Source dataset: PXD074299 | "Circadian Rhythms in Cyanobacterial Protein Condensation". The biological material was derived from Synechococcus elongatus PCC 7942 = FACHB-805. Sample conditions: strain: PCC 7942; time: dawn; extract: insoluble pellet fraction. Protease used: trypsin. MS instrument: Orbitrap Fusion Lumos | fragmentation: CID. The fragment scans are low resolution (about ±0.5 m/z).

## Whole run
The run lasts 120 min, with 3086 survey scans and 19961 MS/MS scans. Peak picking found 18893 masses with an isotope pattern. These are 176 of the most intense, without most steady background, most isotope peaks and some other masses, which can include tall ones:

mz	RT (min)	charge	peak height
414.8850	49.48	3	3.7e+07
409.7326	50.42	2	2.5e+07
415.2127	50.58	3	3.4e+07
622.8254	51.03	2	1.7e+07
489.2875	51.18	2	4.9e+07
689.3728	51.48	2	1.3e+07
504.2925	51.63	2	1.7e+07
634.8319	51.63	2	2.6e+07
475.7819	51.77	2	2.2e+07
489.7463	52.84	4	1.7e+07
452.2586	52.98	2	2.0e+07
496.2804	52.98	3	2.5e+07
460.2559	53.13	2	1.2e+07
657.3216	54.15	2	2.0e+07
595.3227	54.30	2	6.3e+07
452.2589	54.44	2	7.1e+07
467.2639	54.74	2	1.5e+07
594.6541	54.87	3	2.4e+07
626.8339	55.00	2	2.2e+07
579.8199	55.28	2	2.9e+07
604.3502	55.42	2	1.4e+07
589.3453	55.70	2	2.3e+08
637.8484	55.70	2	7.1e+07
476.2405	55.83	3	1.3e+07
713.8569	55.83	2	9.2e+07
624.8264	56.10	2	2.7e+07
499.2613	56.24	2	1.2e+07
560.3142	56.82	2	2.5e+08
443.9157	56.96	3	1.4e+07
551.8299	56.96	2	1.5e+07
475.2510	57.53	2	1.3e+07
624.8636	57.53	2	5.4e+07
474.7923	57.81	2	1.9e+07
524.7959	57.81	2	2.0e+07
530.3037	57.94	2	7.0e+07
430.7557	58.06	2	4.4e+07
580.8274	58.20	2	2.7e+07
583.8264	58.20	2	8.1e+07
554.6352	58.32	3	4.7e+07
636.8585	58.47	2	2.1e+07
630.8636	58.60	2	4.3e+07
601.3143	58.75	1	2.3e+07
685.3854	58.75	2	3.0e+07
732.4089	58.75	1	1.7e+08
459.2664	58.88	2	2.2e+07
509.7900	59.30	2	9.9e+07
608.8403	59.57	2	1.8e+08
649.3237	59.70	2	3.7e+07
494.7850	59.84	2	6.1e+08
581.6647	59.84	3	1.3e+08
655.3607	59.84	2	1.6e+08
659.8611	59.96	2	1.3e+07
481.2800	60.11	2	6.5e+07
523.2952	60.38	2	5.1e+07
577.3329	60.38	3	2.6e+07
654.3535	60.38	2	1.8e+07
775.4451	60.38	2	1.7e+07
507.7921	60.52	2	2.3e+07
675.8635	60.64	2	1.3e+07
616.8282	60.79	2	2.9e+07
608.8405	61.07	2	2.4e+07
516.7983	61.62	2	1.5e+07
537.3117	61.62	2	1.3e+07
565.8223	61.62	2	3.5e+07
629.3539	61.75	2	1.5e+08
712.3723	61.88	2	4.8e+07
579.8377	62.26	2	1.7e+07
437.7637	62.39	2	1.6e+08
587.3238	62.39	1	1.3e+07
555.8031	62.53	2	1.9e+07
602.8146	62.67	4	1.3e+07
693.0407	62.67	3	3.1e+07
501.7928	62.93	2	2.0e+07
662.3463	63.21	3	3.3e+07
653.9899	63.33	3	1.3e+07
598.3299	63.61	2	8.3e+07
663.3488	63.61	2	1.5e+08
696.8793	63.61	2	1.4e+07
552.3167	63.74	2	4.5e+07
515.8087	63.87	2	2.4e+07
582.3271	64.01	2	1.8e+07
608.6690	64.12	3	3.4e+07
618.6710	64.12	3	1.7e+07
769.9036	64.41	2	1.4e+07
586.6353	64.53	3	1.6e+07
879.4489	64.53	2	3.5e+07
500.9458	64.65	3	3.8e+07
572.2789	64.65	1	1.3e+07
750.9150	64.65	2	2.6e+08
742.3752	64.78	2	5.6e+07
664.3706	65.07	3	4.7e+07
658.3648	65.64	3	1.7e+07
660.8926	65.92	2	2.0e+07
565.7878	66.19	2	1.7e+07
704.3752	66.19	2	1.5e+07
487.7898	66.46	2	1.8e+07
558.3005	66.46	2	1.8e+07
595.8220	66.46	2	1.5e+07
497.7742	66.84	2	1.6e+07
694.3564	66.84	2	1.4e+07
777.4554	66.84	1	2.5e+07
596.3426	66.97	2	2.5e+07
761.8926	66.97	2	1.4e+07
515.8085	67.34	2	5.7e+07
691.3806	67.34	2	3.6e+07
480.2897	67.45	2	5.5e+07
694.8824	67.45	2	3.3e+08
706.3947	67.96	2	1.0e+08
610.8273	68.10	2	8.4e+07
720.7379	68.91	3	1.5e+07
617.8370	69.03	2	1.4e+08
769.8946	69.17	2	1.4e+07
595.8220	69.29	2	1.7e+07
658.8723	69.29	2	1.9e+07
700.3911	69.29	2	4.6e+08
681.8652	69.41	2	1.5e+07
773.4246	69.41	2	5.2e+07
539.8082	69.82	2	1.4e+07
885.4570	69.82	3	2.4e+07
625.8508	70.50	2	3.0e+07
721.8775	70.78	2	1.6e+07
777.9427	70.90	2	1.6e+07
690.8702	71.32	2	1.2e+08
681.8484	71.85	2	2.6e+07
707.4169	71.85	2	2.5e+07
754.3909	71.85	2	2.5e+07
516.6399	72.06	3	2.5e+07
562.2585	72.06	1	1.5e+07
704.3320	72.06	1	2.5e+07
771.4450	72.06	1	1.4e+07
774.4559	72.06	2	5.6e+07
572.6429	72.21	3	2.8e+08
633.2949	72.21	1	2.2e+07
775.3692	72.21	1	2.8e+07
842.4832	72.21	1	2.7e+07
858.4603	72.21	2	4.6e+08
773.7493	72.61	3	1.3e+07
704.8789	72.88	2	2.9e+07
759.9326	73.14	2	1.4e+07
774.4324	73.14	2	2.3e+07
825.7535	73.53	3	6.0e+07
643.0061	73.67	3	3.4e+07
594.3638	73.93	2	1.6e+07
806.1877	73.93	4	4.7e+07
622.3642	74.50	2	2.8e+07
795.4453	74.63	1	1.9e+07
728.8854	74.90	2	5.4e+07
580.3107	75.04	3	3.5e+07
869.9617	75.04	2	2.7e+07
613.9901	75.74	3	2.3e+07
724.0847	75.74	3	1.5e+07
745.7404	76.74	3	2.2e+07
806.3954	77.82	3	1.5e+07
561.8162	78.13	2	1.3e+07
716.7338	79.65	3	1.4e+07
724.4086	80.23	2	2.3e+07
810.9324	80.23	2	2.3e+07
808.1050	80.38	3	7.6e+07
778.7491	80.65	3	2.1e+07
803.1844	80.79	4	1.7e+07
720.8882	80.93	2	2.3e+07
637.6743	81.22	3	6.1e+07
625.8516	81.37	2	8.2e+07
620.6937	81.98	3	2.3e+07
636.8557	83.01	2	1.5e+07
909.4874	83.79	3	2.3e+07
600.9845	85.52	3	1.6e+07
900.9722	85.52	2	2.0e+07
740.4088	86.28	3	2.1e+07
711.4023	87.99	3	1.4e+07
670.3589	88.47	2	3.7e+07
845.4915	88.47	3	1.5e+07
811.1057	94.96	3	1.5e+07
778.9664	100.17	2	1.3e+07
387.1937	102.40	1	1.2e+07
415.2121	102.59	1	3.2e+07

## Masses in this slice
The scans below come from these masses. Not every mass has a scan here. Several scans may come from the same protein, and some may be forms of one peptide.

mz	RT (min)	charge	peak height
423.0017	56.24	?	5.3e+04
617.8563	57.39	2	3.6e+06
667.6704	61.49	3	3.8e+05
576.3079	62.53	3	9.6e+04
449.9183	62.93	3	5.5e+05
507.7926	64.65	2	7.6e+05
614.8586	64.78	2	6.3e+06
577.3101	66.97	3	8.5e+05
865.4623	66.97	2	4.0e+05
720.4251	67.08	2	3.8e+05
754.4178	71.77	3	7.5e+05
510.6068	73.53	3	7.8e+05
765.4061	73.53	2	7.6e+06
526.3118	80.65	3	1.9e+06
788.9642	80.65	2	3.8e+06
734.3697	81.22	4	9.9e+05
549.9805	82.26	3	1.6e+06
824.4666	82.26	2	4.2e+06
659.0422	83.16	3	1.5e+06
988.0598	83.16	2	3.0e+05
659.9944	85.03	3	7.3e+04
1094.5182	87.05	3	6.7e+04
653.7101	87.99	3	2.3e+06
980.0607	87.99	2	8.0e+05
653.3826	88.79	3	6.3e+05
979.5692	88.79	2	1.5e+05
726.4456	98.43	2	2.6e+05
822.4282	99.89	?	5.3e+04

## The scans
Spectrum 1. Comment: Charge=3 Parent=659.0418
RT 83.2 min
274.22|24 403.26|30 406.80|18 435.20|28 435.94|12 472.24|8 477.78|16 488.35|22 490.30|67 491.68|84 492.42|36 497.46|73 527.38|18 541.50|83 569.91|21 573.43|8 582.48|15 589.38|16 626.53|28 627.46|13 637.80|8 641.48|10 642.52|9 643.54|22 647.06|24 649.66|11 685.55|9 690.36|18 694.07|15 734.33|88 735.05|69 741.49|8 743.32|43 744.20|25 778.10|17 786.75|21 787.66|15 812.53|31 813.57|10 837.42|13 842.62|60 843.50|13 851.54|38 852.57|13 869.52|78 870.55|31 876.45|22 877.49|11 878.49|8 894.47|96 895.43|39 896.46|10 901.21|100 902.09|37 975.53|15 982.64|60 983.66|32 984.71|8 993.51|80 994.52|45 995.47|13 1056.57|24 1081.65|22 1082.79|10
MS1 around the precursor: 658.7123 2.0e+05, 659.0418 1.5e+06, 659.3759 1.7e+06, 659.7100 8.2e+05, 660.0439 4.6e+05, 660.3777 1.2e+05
Explained peaks: 274.22 -> y2 +VR, 403.26 -> y3 +E, 490.30 -> y4 +S, 589.38 -> y5 +V, 690.36 -> y6 +T, 837.42 -> y7 +M[+15.9949], 894.47 -> y8 +G, 993.51 -> y9 +V, 497.46 -> y9++, 582.48 -> y11++ +GI, 527.38 -> b3 +[+229.1629]-IAL, 626.53 -> b4 +V, 741.49 -> b5 +N[+0.9840], 812.53 -> b6 +A, 869.52 -> b7 +G, 982.64 -> b8 +I, 491.68 -> b8++, 1081.65 -> b9 +V, 541.50 -> b9++, 569.91 -> b10++ +G, 643.54 -> b11++ +M[+15.9949], 694.07 -> b12++ +T, 743.32 -> b13++ +V, 901.21 -> b16++ +SEV, 472.24 -> y4-H2O, 876.45 -> y8-H2O, 975.53 -> y9-H2O, 573.43 -> y11-H2O++, 778.10 -> b14-H2O++, 842.62 -> b15-H2O++, 851.54 -> b15++ or b7-H2O, 627.46 -> b4 isotope, 813.57 -> b6 isotope, 870.55 -> b7 isotope, 877.49 -> y8-H2O isotope, 895.43 -> y8 isotope, 983.66 -> b8 isotope, 994.52 -> y9 isotope, 1082.79 -> b9 isotope
Candidate sequences: {"[+229.1629]-IALVN[+0.9840]AGIVGM[+15.9949]TVSEVR": "95%"}

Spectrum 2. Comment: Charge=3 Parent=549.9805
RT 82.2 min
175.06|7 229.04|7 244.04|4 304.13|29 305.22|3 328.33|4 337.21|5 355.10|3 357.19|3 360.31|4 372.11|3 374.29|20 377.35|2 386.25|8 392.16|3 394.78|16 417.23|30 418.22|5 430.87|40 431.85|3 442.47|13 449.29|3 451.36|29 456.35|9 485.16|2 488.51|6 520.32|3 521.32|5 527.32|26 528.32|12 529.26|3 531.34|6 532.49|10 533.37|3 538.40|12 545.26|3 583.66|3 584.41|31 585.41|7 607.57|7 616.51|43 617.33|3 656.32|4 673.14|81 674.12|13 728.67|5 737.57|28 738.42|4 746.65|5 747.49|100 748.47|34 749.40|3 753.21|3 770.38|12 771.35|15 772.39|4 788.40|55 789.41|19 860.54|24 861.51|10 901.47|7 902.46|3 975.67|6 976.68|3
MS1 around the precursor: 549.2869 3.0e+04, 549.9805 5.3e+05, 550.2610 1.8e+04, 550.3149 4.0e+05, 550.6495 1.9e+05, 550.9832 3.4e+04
Explained peaks: 175.06 -> y1 +R, 304.13 -> y2 +E, 417.23 -> y3 +L, 545.26 -> y4 +Q, 337.21 -> y5++ +Q, 788.40 -> y6 +D, 394.78 -> y6++, 901.47 -> y7 +L, 451.36 -> y7++, 456.35 -> b2 +[+229.1629]-LI, 527.32 -> b3 +A, 584.41 -> b4 +G, 747.49 -> b5 +Y, 374.29 -> b5++, 860.54 -> b6 +L, 430.87 -> b6++, 975.67 -> b7 +D, 616.51 -> b9++ +QQ, 673.14 -> b10++ +L, 737.57 -> b11++ +E, 656.32 -> y5-NH3, 770.38 -> y6-H2O, 771.35 -> y6-NH3, 442.47 -> y7-H2O++, 418.22 -> y3 isotope, 585.41 -> b4 isotope, 748.47 -> b5 isotope, 772.39 -> y6-NH3 isotope, 789.41 -> y6 isotope, 861.51 -> b6 isotope, 902.46 -> y7 isotope, 976.68 -> b7 isotope
Candidate sequences: {"[+229.1629]-LIAGYLDQQLER": "99%"}

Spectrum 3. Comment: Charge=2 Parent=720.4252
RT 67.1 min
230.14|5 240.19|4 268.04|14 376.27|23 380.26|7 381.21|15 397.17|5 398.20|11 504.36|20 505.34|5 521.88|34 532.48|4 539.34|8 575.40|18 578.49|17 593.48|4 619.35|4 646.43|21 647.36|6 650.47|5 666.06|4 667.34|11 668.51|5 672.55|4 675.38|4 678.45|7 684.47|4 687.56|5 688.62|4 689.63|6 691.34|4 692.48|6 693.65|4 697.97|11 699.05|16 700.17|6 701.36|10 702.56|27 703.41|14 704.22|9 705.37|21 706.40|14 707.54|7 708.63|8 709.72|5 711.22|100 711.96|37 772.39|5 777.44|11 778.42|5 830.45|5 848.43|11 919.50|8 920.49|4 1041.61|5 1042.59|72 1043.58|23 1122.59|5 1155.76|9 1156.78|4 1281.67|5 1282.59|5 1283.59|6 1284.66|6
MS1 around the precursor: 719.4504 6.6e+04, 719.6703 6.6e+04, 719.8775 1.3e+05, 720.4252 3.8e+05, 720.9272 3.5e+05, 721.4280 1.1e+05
Explained peaks: none made
Candidate sequences: no reliable match

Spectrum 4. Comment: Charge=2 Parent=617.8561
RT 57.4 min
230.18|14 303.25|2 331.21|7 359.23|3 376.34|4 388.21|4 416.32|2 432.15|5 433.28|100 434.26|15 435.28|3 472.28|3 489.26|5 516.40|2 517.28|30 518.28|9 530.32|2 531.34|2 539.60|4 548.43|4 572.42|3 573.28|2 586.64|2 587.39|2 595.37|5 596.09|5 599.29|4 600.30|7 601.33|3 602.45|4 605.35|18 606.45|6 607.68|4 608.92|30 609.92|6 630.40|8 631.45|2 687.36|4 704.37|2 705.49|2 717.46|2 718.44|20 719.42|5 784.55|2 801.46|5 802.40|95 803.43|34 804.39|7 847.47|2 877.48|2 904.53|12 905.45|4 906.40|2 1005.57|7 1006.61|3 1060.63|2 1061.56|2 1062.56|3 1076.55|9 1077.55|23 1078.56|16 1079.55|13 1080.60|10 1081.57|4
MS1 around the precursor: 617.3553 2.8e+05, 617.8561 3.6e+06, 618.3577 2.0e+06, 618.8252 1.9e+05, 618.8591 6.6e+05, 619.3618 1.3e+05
Explained peaks: 376.34 -> y1 +K[+229.1629], 433.28 -> y2 +G, 548.43 -> y3 +D, 605.35 -> y4 +G, 718.44 -> y5 +I, 847.47 -> y6 +E, 904.53 -> y7 +G, 331.21 -> b1 +[+229.1629]-T, 388.21 -> b2 +G, 517.28 -> b3 +E, 630.40 -> b4 +I, 687.36 -> b5 +G, 802.40 -> b6 +D, 359.23 -> y1-NH3, 416.32 -> y2-NH3, 530.32 -> y3-H2O, 587.39 -> y4-H2O, 489.26 -> a3, 608.92 -> parent-H2O++, 434.26 -> y2 isotope, 518.28 -> b3 isotope, 606.45 -> y4 isotope, 631.45 -> b4 isotope, 719.42 -> y5 isotope, 803.43 -> b6 isotope, 905.45 -> y7 isotope
Candidate sequences: {"[+229.1629]-TGEIGDGK[+229.1629]": "99%"}

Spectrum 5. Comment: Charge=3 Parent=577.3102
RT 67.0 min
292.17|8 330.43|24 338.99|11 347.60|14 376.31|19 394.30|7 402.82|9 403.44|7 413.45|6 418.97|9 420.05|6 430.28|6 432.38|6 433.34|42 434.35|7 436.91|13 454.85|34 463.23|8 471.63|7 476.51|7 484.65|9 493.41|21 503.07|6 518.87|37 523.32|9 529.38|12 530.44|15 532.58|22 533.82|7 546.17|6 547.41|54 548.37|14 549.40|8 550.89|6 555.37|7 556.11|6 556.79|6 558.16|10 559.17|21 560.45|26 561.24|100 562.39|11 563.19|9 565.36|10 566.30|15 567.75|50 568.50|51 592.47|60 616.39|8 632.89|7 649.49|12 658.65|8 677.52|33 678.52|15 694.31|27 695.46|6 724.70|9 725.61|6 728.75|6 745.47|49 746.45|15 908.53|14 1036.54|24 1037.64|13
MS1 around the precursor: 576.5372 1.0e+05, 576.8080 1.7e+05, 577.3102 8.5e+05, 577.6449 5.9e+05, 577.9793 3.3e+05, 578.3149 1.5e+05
Explained peaks: 376.31 -> y1 +K[+229.1629], 433.34 -> y2 +G, 547.41 -> y3 +N, 694.31 -> y4 +F, 493.41 -> y6++ +YQ, 558.16 -> y7++ +E, 529.38 -> b3 +[+229.1629]-AIN[+0.9840], 616.39 -> b4 +S, 745.47 -> b5 +E, 908.53 -> b6 +Y, 454.85 -> b6++, 1036.54 -> b7 +Q, 518.87 -> b7++, 592.47 -> b8++ +F, 649.49 -> b9++ +N, 434.35 -> y2 isotope, 548.37 -> y3 isotope, 695.46 -> y4 isotope, 746.45 -> b5 isotope, 1037.64 -> b7 isotope
Candidate sequences: {"[+229.1629]-AIN[+0.9840]SEYQFNGK[+229.1629]": "95%"}

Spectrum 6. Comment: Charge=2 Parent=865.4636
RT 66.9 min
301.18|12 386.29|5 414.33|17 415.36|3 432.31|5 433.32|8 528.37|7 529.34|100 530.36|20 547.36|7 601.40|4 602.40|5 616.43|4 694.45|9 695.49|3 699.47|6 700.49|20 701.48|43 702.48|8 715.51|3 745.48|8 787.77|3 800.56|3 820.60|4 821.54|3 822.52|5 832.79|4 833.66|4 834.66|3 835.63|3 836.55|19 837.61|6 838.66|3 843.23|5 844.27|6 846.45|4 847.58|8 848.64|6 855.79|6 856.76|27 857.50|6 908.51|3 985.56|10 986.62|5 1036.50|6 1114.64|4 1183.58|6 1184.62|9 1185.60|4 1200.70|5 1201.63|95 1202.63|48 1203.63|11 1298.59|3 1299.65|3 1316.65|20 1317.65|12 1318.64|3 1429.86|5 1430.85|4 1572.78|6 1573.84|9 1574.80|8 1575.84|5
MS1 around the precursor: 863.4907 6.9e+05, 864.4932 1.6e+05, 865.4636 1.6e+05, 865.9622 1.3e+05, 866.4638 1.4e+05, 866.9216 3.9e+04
The same neutral mass as scan 5, at another charge and at about the same time. Shared peaks include that scan's b3, b4, b5, b6, b7, y2, y3 and y4.
Explained peaks: 433.32 -> y2 +GK[+229.1629], 547.36 -> y3 +N, 694.45 -> y4 +F, 822.52 -> y5 +Q, 985.56 -> y6 +Y, 1114.64 -> y7 +E, 1201.63 -> y8 +S, 601.40 -> y8++, 1316.65 -> y9 +N[+0.9840], 1429.86 -> y10 +I, 715.51 -> y10++, 301.18 -> b1 +[+229.1629]-A, 414.33 -> b2 +I, 529.34 -> b3 +N[+0.9840], 616.43 -> b4 +S, 745.48 -> b5 +E, 908.51 -> b6 +Y, 1036.50 -> b7 +Q, 1184.62 -> y8-NH3, 1298.59 -> y9-H2O, 1299.65 -> y9-NH3, 386.29 -> a2, 856.76 -> parent-H2O++, 695.49 -> y4 isotope, 986.62 -> y6 isotope, 1185.60 -> y8-NH3 isotope, 1202.63 -> y8 isotope, 1317.65 -> y9 isotope, 1430.85 -> y10 isotope
Candidate sequences: {"[+229.1629]-AIN[+0.9840]SEYQFNGK[+229.1629]": "98%"}

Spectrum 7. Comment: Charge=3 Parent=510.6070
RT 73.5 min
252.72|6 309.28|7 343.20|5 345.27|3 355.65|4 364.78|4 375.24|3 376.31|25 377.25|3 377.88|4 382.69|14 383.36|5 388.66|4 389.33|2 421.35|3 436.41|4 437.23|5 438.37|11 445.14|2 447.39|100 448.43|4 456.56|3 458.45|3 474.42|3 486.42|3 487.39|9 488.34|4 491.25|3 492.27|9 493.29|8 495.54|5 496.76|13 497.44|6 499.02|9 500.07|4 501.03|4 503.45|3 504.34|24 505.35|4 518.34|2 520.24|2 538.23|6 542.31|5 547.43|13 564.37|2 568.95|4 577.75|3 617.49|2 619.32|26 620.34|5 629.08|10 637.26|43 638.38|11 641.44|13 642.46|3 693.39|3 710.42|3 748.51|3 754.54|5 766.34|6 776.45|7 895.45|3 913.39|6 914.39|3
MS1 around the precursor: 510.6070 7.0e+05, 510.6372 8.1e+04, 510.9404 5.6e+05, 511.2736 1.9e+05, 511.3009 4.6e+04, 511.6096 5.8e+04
Explained peaks: 376.31 -> y1 +K[+229.1629], 504.34 -> y2 +Q, 617.49 -> y3 +L, 382.69 -> y4++ +F, 447.39 -> y5++ +E, 496.76 -> y6++ +V, 547.43 -> y7++ +T, 629.08 -> y8++ +Y, 693.39 -> y9++ +E, 437.23 -> b4, 538.23 -> b5 +T, 637.26 -> b6 +V, 766.34 -> b7 +E, 913.39 -> b8 +F, 487.39 -> y2-NH3, 438.37 -> y5-H2O++, 520.24 -> b5-H2O, 619.32 -> b6-H2O, 377.25 -> y1 isotope, 488.34 -> y2-NH3 isotope, 505.35 -> y2 isotope, 620.34 -> b6-H2O isotope, 638.38 -> b6 isotope, 914.39 -> b8 isotope
Candidate sequences: {"GSEYTVEFLQK[+229.1629]": "99%"}

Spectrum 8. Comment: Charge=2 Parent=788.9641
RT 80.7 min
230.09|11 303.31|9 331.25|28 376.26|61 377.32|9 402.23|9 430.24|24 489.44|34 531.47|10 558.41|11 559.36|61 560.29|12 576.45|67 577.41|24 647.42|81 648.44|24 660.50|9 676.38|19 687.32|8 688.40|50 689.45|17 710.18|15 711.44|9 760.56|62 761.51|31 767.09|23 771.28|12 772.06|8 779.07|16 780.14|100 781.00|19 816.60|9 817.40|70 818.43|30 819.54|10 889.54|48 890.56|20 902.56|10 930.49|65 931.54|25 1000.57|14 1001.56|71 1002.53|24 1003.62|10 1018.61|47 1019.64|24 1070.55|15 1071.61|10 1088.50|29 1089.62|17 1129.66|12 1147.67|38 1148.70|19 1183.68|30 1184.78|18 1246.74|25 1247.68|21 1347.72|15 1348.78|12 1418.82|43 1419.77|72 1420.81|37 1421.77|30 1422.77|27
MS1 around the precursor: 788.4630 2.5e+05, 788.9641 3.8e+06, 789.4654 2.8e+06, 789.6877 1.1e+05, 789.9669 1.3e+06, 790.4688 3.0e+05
Explained peaks: 376.26 -> y1 +K[+229.1629], 489.44 -> y2 +L, 576.45 -> y3 +S, 647.42 -> y4 +A, 760.56 -> y5 +L, 889.54 -> y6 +E, 1018.61 -> y7 +E, 1147.67 -> y8 +E, 1246.74 -> y9 +V, 331.25 -> b1 +[+229.1629]-T, 430.24 -> b2 +V, 559.36 -> b3 +E, 688.40 -> b4 +E, 817.40 -> b5 +E, 930.49 -> b6 +L, 1001.56 -> b7 +A, 1088.50 -> b8 +S, 558.41 -> y3-H2O, 1000.57 -> y7-H2O, 1129.66 -> y8-H2O, 1070.55 -> b8-H2O, 1183.68 -> b9-H2O, 303.31 -> a1, 402.23 -> a2, 531.47 -> a3, 902.56 -> a6, 780.14 -> parent-H2O++, 377.32 -> y1 isotope, 560.29 -> b3 isotope, 577.41 -> y3 isotope, 648.44 -> y4 isotope, 689.45 -> b4 isotope, 761.51 -> y5 isotope, 818.43 -> b5 isotope, 890.56 -> y6 isotope, 931.54 -> b6 isotope, 1002.53 -> b7 isotope, 1019.64 -> y7 isotope, 1071.61 -> b8-H2O isotope, 1089.62 -> b8 isotope, 1148.70 -> y8 isotope, 1184.78 -> b9-H2O isotope, 1247.68 -> y9 isotope
Candidate sequences: {"[+229.1629]-TVEEELASLK[+229.1629]": "99%"}

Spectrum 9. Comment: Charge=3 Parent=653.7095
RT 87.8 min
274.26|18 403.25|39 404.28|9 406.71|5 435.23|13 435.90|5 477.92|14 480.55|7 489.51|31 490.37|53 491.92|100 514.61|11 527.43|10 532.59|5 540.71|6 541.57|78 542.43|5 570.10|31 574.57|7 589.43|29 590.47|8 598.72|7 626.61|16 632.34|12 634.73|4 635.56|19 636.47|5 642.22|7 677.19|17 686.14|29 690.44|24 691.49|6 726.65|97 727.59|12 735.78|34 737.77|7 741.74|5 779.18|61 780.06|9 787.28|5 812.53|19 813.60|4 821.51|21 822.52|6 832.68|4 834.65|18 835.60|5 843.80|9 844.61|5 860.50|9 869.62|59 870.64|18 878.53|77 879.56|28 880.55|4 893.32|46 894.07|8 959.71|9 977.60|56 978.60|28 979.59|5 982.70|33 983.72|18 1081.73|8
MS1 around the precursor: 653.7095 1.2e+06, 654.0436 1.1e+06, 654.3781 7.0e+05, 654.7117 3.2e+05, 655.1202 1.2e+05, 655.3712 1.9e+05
Compared with scan 1, this peptide measures about 16.00 Da lighter. Shared peaks include scan 1's b9, b9++, b10++, y2, y3, y4, y5 and y6. Moved by the same mass, divided by the ion's charge: scan 1's b11++ to 635.56, b12++ to 686.14, b13++ to 735.78, b16++ to 893.32, y7 to 821.51.
Explained peaks: 274.26 -> y2 +VR, 403.25 -> y3 +E, 490.37 -> y4 +S, 589.43 -> y5 +V, 690.44 -> y6 +T, 821.51 -> y7 +M, 878.53 -> y8 +G, 977.60 -> y9 +V, 489.51 -> y9++, 574.57 -> y11++ +GI, 527.43 -> b3 +[+229.1629]-IAL, 812.53 -> b6 +VN[+0.9840]A, 869.62 -> b7 +G, 982.70 -> b8 +I, 491.92 -> b8++, 1081.73 -> b9 +V, 541.57 -> b9++, 570.10 -> b10++ +G, 635.56 -> b11++ +M, 686.14 -> b12++ +T, 735.78 -> b13++ +V, 779.18 -> b14++ +S, 843.80 -> b15++ +E, 893.32 -> b16++ +V, 860.50 -> y8-H2O, 532.59 -> b9-H2O++, 677.19 -> b12-H2O++, 726.65 -> b13-H2O++, 834.65 -> b15-H2O++, 626.61 -> b4 or b11-H2O++, 404.28 -> y3 isotope, 590.47 -> y5 isotope, 691.49 -> y6 isotope, 813.60 -> b6 isotope, 822.52 -> y7 isotope, 870.64 -> b7 isotope, 879.56 -> y8 isotope, 978.60 -> y9 isotope, 983.72 -> b8 isotope
Candidate sequences: {"[+229.1629]-IALVN[+0.9840]AGIVGMTVSEVR": "98%"}

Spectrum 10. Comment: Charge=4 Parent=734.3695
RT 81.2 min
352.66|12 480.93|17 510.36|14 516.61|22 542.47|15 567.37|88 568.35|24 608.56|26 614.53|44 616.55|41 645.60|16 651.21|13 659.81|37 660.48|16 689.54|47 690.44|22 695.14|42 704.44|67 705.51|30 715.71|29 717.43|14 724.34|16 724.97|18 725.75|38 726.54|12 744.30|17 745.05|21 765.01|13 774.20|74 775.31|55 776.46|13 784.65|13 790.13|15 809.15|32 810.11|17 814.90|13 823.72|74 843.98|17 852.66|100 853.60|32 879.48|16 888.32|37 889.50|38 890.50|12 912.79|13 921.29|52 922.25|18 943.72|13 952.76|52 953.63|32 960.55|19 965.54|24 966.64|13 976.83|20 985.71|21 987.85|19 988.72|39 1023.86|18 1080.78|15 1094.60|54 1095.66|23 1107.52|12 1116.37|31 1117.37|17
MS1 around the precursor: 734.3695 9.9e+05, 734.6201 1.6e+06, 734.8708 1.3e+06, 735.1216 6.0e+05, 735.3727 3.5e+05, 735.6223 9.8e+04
Explained peaks: 510.36 -> y4, 567.37 -> y5 +G, 704.44 -> y6 +H, 889.50 -> y8 +NA, 960.55 -> y9 +A, 480.93 -> y9++, 645.60 -> y12++ +EEA, 695.14 -> y13++ +V, 809.15 -> y15++ +EV, 852.66 -> y16++ +S, 921.29 -> y17++ +H, 614.53 -> y17+++, 985.71 -> y18++ +E, 542.47 -> b3 +[+229.1629]-ALQ, 689.54 -> b4 +F, 965.54 -> b6 +YL, 1094.60 -> b7 +E, 616.55 -> b8++ +H, 774.20 -> b11++ +SEV, 823.72 -> b12++ +V, 888.32 -> b13++ +E, 952.76 -> b14++ +E, 1023.86 -> b16++ +AA, 1080.78 -> b17++ +N, 1116.37 -> b18++ +A, 943.72 -> b14-H2O++, 568.35 -> y5 isotope, 690.44 -> b4 isotope, 705.51 -> y6 isotope, 890.50 -> y8 isotope, 966.64 -> b6 isotope, 1095.66 -> b7 isotope
Candidate sequences: {"[+229.1629]-ALQFYLEHSEVVEEAANAHGSTFR": "99%"}

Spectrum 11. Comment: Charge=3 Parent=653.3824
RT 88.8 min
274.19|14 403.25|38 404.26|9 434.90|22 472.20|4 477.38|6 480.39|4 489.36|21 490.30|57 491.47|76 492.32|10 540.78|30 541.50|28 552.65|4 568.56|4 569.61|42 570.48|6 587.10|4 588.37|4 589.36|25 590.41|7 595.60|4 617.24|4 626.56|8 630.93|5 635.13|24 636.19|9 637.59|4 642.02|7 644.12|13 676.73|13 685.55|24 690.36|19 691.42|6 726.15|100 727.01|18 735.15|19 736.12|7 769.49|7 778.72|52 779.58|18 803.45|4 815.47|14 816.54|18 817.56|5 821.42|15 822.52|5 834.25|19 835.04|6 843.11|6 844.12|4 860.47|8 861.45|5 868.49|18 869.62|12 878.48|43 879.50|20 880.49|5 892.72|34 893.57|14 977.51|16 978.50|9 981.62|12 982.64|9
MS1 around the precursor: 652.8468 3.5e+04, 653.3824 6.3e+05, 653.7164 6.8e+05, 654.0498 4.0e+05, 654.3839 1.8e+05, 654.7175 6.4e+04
Relative to scan 9, this peptide measures about 0.98 Da lighter. Shared peaks include that scan's y3, y4, y5, y6, y7, y8, y9 and y9++.
Explained peaks: 274.19 -> y2 +VR, 403.25 -> y3 +E, 490.30 -> y4 +S, 589.36 -> y5 +V, 690.36 -> y6 +T, 821.42 -> y7 +M, 878.48 -> y8 +G, 977.51 -> y9 +V, 489.36 -> y9++, 868.49 -> b7, 434.90 -> b7++, 981.62 -> b8 +I, 491.47 -> b8++, 540.78 -> b9++ +V, 569.61 -> b10++ +G, 635.13 -> b11++ +M, 685.55 -> b12++ +T, 735.15 -> b13++ +V, 778.72 -> b14++ +S, 843.11 -> b15++ +E, 892.72 -> b16++ +V, 472.20 -> y4-H2O, 803.45 -> y7-H2O, 860.47 -> y8-H2O, 726.15 -> b13-H2O++, 769.49 -> b14-H2O++, 404.26 -> y3 isotope, 590.41 -> y5 isotope, 691.42 -> y6 isotope, 822.52 -> y7 isotope, 869.62 -> b7 isotope, 879.50 -> y8 isotope, 978.50 -> y9 isotope, 982.64 -> b8 isotope
Candidate sequences: {"[+229.1629]-IALVNAGIVGMTVSEVR": "99%"}

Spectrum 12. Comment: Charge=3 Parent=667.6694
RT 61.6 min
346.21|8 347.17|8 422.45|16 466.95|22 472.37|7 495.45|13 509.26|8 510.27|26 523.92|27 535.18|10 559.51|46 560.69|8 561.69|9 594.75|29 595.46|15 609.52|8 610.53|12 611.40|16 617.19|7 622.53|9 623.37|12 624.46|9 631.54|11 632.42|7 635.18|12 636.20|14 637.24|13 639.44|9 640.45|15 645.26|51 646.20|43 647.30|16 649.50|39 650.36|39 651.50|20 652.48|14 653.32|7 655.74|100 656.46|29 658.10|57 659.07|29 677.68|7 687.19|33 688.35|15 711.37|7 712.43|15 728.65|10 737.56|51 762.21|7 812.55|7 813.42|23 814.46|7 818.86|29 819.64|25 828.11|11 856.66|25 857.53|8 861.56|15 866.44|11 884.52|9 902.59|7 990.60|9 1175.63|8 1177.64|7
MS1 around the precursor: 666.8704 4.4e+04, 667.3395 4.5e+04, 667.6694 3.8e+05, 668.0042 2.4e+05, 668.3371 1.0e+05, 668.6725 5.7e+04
Explained peaks: 347.17 -> y3 +GN[+0.9840]R, 510.27 -> y4 +Y, 611.40 -> y5 +T, 712.43 -> y6 +T, 813.42 -> y7 +T, 884.52 -> y8 +A, 535.18 -> y11++ +GGA, 861.56 -> b6, 523.92 -> b9++ +AGG, 559.51 -> b10++ +A, 594.75 -> b11++ +A, 645.26 -> b12++ +T, 828.11 -> b15++ +TTY, 856.66 -> b16++ +G, 866.44 -> y8-H2O, 472.37 -> b2-H2O, 687.19 -> b13-H2O++, 737.56 -> b14-H2O++, 814.46 -> y7 isotope
Candidate sequences: {"[+229.1629]-M[+15.9949]LNASVAGGAATTTYGN[+0.9840]R": "90%"}

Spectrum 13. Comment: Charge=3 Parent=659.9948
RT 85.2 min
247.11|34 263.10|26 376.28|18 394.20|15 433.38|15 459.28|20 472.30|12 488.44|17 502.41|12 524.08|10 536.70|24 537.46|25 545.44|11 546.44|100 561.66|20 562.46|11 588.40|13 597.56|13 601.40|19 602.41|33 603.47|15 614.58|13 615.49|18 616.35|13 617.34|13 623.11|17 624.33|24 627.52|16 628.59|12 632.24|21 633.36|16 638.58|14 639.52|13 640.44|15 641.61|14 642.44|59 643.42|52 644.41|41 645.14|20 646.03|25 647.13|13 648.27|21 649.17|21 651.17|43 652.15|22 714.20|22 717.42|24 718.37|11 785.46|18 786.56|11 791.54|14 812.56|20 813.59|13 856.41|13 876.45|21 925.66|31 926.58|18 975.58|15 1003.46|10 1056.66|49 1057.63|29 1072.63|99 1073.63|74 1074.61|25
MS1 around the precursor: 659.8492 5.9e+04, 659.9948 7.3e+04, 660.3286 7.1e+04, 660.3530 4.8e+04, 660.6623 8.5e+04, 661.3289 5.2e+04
Explained peaks: 472.30 -> y3 +HC[+57.0215]R, 601.40 -> y4 +E, 714.20 -> y5 +L, 785.46 -> y6 +A, 856.41 -> y7 +A, 1003.46 -> y8 +F, 502.41 -> y8++, 876.45 -> b6, 975.58 -> b7 +V, 488.44 -> b7++, 597.56 -> b9++ +FA, 786.56 -> y6 isotope
Candidate sequences: {"[+229.1629]-GTPEFDVFAALEHC[+57.0215]R": "90%"}

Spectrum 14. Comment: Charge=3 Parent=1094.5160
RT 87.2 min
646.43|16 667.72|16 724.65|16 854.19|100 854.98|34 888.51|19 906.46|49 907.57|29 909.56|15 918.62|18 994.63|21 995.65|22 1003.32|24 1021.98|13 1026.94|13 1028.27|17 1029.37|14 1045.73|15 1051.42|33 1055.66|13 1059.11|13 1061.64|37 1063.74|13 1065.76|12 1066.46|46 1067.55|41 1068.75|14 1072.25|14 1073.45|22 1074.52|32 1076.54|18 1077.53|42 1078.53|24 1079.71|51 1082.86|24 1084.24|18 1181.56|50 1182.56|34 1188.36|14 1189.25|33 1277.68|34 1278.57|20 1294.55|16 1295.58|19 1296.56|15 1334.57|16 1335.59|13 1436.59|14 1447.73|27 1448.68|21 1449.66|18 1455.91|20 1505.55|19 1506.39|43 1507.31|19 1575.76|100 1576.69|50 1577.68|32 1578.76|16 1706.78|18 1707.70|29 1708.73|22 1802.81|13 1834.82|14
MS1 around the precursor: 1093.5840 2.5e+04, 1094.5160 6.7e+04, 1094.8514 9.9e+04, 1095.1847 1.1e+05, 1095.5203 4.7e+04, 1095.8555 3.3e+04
Explained peaks: 646.43 -> y5, 906.46 -> y7 +PY, 1066.46 -> y8 +C[+57.0215], 1181.56 -> y9 +D, 1294.55 -> y10 +L, 1706.78 -> y13 +PEW, 854.19 -> y13++, 1834.82 -> y14 +Q, 1003.32 -> y16++ +GL, 888.51 -> b6, 1277.68 -> b10, 1447.73 -> b12 +GL, 1575.76 -> b13 +Q, 994.63 -> b16++ +PEW, 1051.42 -> b17++ +L, 1505.55 -> b24++, 1334.57 -> b11 or y22++, 907.57 -> y7 isotope, 1182.56 -> y9 isotope, 1278.57 -> b10 isotope, 1448.68 -> b12 isotope, 1576.69 -> b13 isotope
Candidate sequences: {"[+229.1629]-LGLTC[+57.0215]NTC[+57.0215]GAGLQPEWLDC[+57.0215]PYC[+57.0215]LTPR": "90%"}

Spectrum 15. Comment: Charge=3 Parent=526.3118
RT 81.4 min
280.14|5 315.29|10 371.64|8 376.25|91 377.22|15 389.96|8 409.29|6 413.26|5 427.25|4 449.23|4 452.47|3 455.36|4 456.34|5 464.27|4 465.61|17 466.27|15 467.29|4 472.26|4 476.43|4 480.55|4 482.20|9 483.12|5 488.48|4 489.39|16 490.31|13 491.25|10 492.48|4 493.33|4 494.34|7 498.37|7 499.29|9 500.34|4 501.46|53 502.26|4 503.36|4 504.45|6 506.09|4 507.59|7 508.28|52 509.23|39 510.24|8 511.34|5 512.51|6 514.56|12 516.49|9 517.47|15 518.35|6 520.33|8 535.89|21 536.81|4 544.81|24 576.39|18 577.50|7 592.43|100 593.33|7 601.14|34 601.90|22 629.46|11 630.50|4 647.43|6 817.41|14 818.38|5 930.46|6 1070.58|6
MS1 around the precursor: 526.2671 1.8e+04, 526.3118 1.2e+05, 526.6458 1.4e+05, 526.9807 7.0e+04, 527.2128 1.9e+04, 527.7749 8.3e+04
Same neutral mass as scan 8, in a different charge state. Shared peaks include scan 8's b5, b6, y1, y2, y3 and y4.
Explained peaks: 376.25 -> y1 +K[+229.1629], 489.39 -> y2 +L, 576.39 -> y3 +S, 647.43 -> y4 +A, 817.41 -> b5, 409.29 -> b5++, 930.46 -> b6 +L, 465.61 -> b6++, 501.46 -> b7++ +A, 544.81 -> b8++ +S, 601.14 -> b9++ +L, 629.46 -> y4-H2O, 1070.58 -> b8-H2O, 535.89 -> b8-H2O++, 592.43 -> b9-H2O++, 520.33 -> parent-H2O+++, 377.22 -> y1 isotope, 577.50 -> y3 isotope, 818.38 -> b5 isotope
Candidate sequences: {"[+229.1629]-TVEEELASLK[+229.1629]": "99%"}

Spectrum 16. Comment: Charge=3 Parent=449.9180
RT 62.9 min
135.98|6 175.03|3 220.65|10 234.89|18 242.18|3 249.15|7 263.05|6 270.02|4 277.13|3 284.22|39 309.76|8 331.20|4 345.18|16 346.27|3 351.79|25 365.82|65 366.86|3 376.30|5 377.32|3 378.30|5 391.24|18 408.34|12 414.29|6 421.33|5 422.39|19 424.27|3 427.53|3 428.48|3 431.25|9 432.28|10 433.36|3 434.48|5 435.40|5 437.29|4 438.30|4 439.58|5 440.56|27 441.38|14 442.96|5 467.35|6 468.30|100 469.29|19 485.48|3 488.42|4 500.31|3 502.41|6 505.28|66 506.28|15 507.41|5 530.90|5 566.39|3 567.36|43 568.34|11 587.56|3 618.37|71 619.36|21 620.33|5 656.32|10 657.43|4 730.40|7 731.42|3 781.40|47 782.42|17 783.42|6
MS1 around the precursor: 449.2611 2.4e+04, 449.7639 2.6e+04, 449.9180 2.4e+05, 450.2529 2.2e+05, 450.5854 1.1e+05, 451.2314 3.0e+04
Explained peaks: 345.18 -> y3 +GLR, 505.28 -> y4 +C[+57.0215], 618.37 -> y5 +I, 309.76 -> y5++, 781.40 -> y6 +Y, 391.24 -> y6++, 440.56 -> y7++ +V, 331.20 -> b1 +[+229.1629]-T, 468.30 -> b2 +H, 234.89 -> b2++, 567.36 -> b3 +V, 284.22 -> b3++, 730.40 -> b4 +Y, 365.82 -> b4++, 422.39 -> b5++ +I, 502.41 -> b6++ +C[+57.0215], 530.90 -> b7++ +G, 469.29 -> b2 isotope, 506.28 -> y4 isotope, 568.34 -> b3 isotope, 619.36 -> y5 isotope, 731.42 -> b4 isotope, 782.42 -> y6 isotope
Candidate sequences: {"[+229.1629]-THVYIC[+57.0215]GLR": "99%"}

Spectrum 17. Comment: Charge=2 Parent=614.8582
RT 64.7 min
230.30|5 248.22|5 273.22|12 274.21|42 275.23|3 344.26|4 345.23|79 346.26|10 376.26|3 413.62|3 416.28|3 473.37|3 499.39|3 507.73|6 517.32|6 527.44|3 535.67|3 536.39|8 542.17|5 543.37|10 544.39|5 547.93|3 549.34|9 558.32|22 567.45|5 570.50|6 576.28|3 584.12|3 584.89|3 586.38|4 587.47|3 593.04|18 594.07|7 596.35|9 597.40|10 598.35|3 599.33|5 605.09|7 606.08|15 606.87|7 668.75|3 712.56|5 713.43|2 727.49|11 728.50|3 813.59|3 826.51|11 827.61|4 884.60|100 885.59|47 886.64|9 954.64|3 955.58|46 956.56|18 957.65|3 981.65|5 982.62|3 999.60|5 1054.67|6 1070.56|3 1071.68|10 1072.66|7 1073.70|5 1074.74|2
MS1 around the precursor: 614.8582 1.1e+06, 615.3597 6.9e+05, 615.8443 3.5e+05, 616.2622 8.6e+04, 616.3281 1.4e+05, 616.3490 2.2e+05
Explained peaks: 274.21 -> y2 +VR, 712.56 -> y6, 813.59 -> y7 +T, 884.60 -> y8 +A, 345.23 -> b1 +[+229.1629]-N[+0.9840], 416.28 -> b2 +A, 517.32 -> b3 +T, 727.49 -> b5 +PL, 826.51 -> b6 +V, 955.58 -> b7 +E, 1054.67 -> b8 +V, 499.39 -> b3-H2O, 596.35 -> b4-H2O, 586.38 -> a4, 597.40 -> y5-H2O or b4-NH3, 606.08 -> parent-H2O++, 713.43 -> y6 isotope, 728.50 -> b5 isotope, 827.61 -> b6 isotope, 885.59 -> y8 isotope, 956.56 -> b7 isotope
Candidate sequences: {"[+229.1629]-N[+0.9840]ATPLVEVR": "99%"}

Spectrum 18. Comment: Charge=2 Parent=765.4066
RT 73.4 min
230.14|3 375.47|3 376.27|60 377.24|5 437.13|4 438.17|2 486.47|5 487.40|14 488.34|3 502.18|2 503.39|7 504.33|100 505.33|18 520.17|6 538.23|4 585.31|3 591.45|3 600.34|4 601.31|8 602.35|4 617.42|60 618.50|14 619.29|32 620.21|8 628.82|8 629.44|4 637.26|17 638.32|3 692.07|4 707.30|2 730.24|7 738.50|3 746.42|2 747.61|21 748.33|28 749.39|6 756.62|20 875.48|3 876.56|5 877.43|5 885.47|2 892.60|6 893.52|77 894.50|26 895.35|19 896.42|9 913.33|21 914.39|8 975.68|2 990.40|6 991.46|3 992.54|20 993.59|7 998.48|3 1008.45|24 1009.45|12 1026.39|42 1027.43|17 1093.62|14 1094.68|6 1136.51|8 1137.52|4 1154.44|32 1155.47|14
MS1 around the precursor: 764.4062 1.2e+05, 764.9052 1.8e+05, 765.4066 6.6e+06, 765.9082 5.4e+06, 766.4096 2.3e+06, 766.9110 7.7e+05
Same neutral mass as scan 7, at another charge and at about the same time. Shared peaks include that scan's b4, b5, b6, b8, y1, y2, y3 and y8++.
Explained peaks: 376.27 -> y1 +K[+229.1629], 504.33 -> y2 +Q, 617.42 -> y3 +L, 893.52 -> y5 +EF, 992.54 -> y6 +V, 1093.62 -> y7 +T, 628.82 -> y8++ +Y, 437.13 -> b4, 538.23 -> b5 +T, 637.26 -> b6 +V, 913.33 -> b8 +EF, 1026.39 -> b9 +L, 1154.44 -> b10 +Q, 600.34 -> y3-NH3, 746.42 -> y4-H2O, 875.48 -> y5-H2O, 876.56 -> y5-NH3, 520.17 -> b5-H2O, 619.29 -> b6-H2O, 748.33 -> b7-H2O, 1008.45 -> b9-H2O, 1136.51 -> b10-H2O, 885.47 -> a8, 998.48 -> a9, 756.62 -> parent-H2O++, 377.24 -> y1 isotope, 505.33 -> y2 isotope, 618.50 -> y3 isotope, 620.21 -> b6-H2O isotope, 638.32 -> b6 isotope, 749.39 -> b7-H2O isotope, 894.50 -> y5 isotope, 914.39 -> b8 isotope, 993.59 -> y6 isotope, 1009.45 -> b9-H2O isotope, 1027.43 -> b9 isotope, 1094.68 -> y7 isotope, 1155.47 -> b10 isotope
Candidate sequences: {"GSEYTVEFLQK[+229.1629]": "99%"}

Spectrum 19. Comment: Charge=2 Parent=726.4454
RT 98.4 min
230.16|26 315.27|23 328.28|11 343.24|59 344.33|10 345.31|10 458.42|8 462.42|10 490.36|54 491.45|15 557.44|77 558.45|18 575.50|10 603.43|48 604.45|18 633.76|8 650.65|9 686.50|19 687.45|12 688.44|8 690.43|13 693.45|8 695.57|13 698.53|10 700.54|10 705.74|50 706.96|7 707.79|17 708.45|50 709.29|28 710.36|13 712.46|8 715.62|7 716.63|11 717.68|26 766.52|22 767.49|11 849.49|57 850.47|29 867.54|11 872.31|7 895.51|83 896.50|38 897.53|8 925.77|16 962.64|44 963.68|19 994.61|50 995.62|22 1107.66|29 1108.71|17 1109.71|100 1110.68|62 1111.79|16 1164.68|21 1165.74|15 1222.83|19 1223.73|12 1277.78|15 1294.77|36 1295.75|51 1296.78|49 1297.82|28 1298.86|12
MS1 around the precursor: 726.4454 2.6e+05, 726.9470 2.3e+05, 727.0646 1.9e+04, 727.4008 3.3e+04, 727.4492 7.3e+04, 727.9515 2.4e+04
Explained peaks: 345.31 -> y3 +GLR, 458.42 -> y4 +I, 557.44 -> y5 +V, 686.50 -> y6 +E, 849.49 -> y7 +Y, 962.64 -> y8 +I, 1109.71 -> y9 +F, 343.24 -> b1 +[+229.1629]-L, 490.36 -> b2 +F, 603.43 -> b3 +I, 766.52 -> b4 +Y, 895.51 -> b5 +E, 994.61 -> b6 +V, 1107.66 -> b7 +I, 1164.68 -> b8 +G, 1277.78 -> b9 +L, 328.28 -> y3-NH3, 315.27 -> a1, 462.42 -> a2, 575.50 -> a3, 867.54 -> a5, 717.68 -> parent-H2O++, 491.45 -> b2 isotope, 558.45 -> y5 isotope, 604.45 -> b3 isotope, 767.49 -> b4 isotope, 850.47 -> y7 isotope, 896.50 -> b5 isotope, 963.68 -> y8 isotope, 995.62 -> b6 isotope, 1108.71 -> b7 isotope, 1110.68 -> y9 isotope, 1165.74 -> b8 isotope
Candidate sequences: {"[+229.1629]-LFIYEVIGLR": "99%"}

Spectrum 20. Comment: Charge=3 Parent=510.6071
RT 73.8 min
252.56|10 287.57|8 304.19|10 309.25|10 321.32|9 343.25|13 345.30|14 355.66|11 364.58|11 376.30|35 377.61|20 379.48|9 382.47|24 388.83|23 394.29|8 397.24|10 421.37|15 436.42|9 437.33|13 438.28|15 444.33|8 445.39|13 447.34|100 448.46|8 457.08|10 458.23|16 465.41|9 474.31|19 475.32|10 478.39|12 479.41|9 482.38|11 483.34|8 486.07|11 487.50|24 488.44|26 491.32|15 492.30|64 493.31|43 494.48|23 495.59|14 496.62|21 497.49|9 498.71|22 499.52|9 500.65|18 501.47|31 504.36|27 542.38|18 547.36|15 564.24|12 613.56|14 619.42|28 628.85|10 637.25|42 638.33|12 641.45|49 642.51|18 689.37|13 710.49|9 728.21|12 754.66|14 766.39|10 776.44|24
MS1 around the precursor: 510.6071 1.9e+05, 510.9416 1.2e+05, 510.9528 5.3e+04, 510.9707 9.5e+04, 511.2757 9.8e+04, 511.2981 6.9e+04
The same precursor as scan 7 and at about the same time. The peaks in common include scan 7's b4, b6, b7, y1, y2, y5++, y7++ and y8++.
Explained peaks: 376.30 -> y1 +K[+229.1629], 504.36 -> y2 +Q, 447.34 -> y5++ +EFL, 547.36 -> y7++ +TV, 628.85 -> y8++ +Y, 437.33 -> b4, 637.25 -> b6 +TV, 766.39 -> b7 +E, 638.33 -> b6 isotope
Candidate sequences: {"GSEYTVEFLQK[+229.1629]": "99%"}

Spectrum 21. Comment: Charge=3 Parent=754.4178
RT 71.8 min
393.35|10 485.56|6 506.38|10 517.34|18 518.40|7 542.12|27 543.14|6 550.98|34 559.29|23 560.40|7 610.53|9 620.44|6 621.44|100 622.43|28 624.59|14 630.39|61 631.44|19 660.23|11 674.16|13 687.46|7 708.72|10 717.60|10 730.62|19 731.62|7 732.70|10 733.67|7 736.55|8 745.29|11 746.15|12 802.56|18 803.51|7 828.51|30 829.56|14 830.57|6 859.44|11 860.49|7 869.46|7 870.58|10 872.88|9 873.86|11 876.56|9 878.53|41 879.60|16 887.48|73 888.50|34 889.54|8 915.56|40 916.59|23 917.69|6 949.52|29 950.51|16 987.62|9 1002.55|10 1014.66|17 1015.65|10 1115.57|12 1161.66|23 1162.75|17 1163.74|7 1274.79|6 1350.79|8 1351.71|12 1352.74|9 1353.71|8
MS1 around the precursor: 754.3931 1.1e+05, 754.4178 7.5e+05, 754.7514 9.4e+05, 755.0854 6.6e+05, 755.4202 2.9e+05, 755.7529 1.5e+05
Explained peaks: 517.34 -> y4, 828.51 -> y7 +PVD, 915.56 -> y8 +S, 1014.66 -> y9 +V, 1161.66 -> y10 +F, 1274.79 -> y11 +I, 621.44 -> y15+++, 630.39 -> b7, 550.98 -> b9++ +K[+229.1629]I, 624.59 -> b10++ +F, 674.16 -> b11++ +V, 717.60 -> b12++ +S, 872.88 -> b15++ +PVD, 518.40 -> y4 isotope, 631.44 -> b7 isotope, 829.56 -> y7 isotope, 916.59 -> y8 isotope, 1015.65 -> y9 isotope, 1162.75 -> y10 isotope
Candidate sequences: {"TGEIGDGK[+229.1629]IFVSPVDQTIR": "80%"}

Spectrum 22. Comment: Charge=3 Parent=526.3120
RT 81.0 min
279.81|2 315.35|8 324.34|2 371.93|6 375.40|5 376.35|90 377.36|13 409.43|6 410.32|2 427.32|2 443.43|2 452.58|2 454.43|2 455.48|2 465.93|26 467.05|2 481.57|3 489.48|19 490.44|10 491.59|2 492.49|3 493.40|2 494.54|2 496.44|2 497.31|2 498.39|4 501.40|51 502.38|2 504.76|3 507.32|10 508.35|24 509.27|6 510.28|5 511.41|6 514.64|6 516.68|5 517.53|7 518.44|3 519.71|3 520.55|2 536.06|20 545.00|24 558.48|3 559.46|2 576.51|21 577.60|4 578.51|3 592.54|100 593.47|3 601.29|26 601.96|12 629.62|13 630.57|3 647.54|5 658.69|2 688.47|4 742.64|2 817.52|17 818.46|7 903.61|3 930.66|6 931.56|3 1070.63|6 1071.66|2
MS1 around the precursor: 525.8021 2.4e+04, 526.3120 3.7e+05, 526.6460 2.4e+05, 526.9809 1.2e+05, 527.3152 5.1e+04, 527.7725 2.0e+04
Same neutral mass as scan 8, at another charge and at about the same time. Shared peaks include scan 8's b4, b5, b6, y1, y2, y3 and y4.
Explained peaks: 376.35 -> y1 +K[+229.1629], 489.48 -> y2 +L, 576.51 -> y3 +S, 647.54 -> y4 +A, 324.34 -> y4++, 688.47 -> b4, 817.52 -> b5 +E, 409.43 -> b5++, 930.66 -> b6 +L, 465.93 -> b6++, 501.40 -> b7++ +A, 545.00 -> b8++ +S, 601.29 -> b9++ +L, 558.48 -> y3-H2O, 1070.63 -> b8-H2O, 536.06 -> b8-H2O++, 592.54 -> b9-H2O++, 377.36 -> y1 isotope, 577.60 -> y3 isotope, 818.46 -> b5 isotope, 931.56 -> b6 isotope, 1071.66 -> b8-H2O isotope
Candidate sequences: {"[+229.1629]-TVEEELASLK[+229.1629]": "99%"}

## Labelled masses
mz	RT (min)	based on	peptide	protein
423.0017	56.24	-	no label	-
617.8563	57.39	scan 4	[+229.1629]-TGEIGDGK[+229.1629]	glnB
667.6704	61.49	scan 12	[+229.1629]-M[+15.9949]LNASVAGGAATTTYGN[+0.9840]R	Ferredoxin--NADP reductase (Q31PL1)
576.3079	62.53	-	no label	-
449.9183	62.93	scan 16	[+229.1629]-THVYIC[+57.0215]GLR	Ferredoxin--NADP reductase (Q31PL1)
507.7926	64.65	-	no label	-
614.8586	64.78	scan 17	[+229.1629]-N[+0.9840]ATPLVEVR	rpsG
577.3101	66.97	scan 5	[+229.1629]-AIN[+0.9840]SEYQFNGK[+229.1629]	Ferredoxin--NADP reductase (Q31PL1)
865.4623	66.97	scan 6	[+229.1629]-AIN[+0.9840]SEYQFNGK[+229.1629]	Ferredoxin--NADP reductase (Q31PL1)
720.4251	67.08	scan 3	no label	-
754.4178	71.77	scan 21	TGEIGDGK[+229.1629]IFVSPVDQTIR (uncertain)	glnB, if the peptide is right
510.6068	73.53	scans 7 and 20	GSEYTVEFLQK[+229.1629]	glnB
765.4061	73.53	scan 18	GSEYTVEFLQK[+229.1629]	glnB
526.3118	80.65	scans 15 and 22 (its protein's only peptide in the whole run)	[+229.1629]-TVEEELASLK[+229.1629]	Response regulator receiver domain protein (CheY-like) (Q31P79) (rests on one peptide)
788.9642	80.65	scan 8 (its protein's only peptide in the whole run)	[+229.1629]-TVEEELASLK[+229.1629]	Response regulator receiver domain protein (CheY-like) (Q31P79) (rests on one peptide)
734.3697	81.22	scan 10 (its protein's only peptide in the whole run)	[+229.1629]-ALQFYLEHSEVVEEAANAHGSTFR	Uncharacterized protein (Q31R71) (rests on one peptide)
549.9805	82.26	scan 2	[+229.1629]-LIAGYLDQQLER	ATPase (Q31LG8)
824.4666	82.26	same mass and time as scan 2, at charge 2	[+229.1629]-LIAGYLDQQLER	ATPase (Q31LG8)
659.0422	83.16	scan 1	[+229.1629]-IALVN[+0.9840]AGIVGM[+15.9949]TVSEVR	glnB
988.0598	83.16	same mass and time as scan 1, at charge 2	[+229.1629]-IALVN[+0.9840]AGIVGM[+15.9949]TVSEVR	glnB
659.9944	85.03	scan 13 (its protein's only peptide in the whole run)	[+229.1629]-GTPEFDVFAALEHC[+57.0215]R	Single-stranded-DNA-specific exonuclease RecJ (Q31M03) (rests on one peptide)
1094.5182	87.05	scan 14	[+229.1629]-LGLTC[+57.0215]NTC[+57.0215]GAGLQPEWLDC[+57.0215]PYC[+57.0215]LTPR	ATPase (Q31LG8)
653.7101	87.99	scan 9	[+229.1629]-IALVN[+0.9840]AGIVGMTVSEVR	glnB
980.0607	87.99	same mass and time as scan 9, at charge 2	[+229.1629]-IALVN[+0.9840]AGIVGMTVSEVR	glnB
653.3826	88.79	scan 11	[+229.1629]-IALVNAGIVGMTVSEVR	glnB
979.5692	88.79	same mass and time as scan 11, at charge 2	[+229.1629]-IALVNAGIVGMTVSEVR	glnB
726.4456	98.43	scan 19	[+229.1629]-LFIYEVIGLR	Ferredoxin--NADP reductase (Q31PL1)
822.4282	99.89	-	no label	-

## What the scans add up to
- Scans 1, 4, 7, 9, 11, 18 and 20: 3 peptides of Nitrogen regulatory protein P-II (glnB, P0A3F4). These scans cover residues 18-34, 48-58 and 83-90 of its 112 residues. Scan 21 may belong here too.
- Scans 2 and 14: 2 peptides of ATPase (Synpcc7942_2071, Q31LG8). These scans cover residues 169-180 and 638-663 of its 666 residues.
- Scans 5, 6, 12, 16 and 19: 4 peptides of Ferredoxin--NADP reductase (Synpcc7942_0978, Q31PL1). These scans cover residues 1-28, 276-286 and 356-364 of its 403 residues.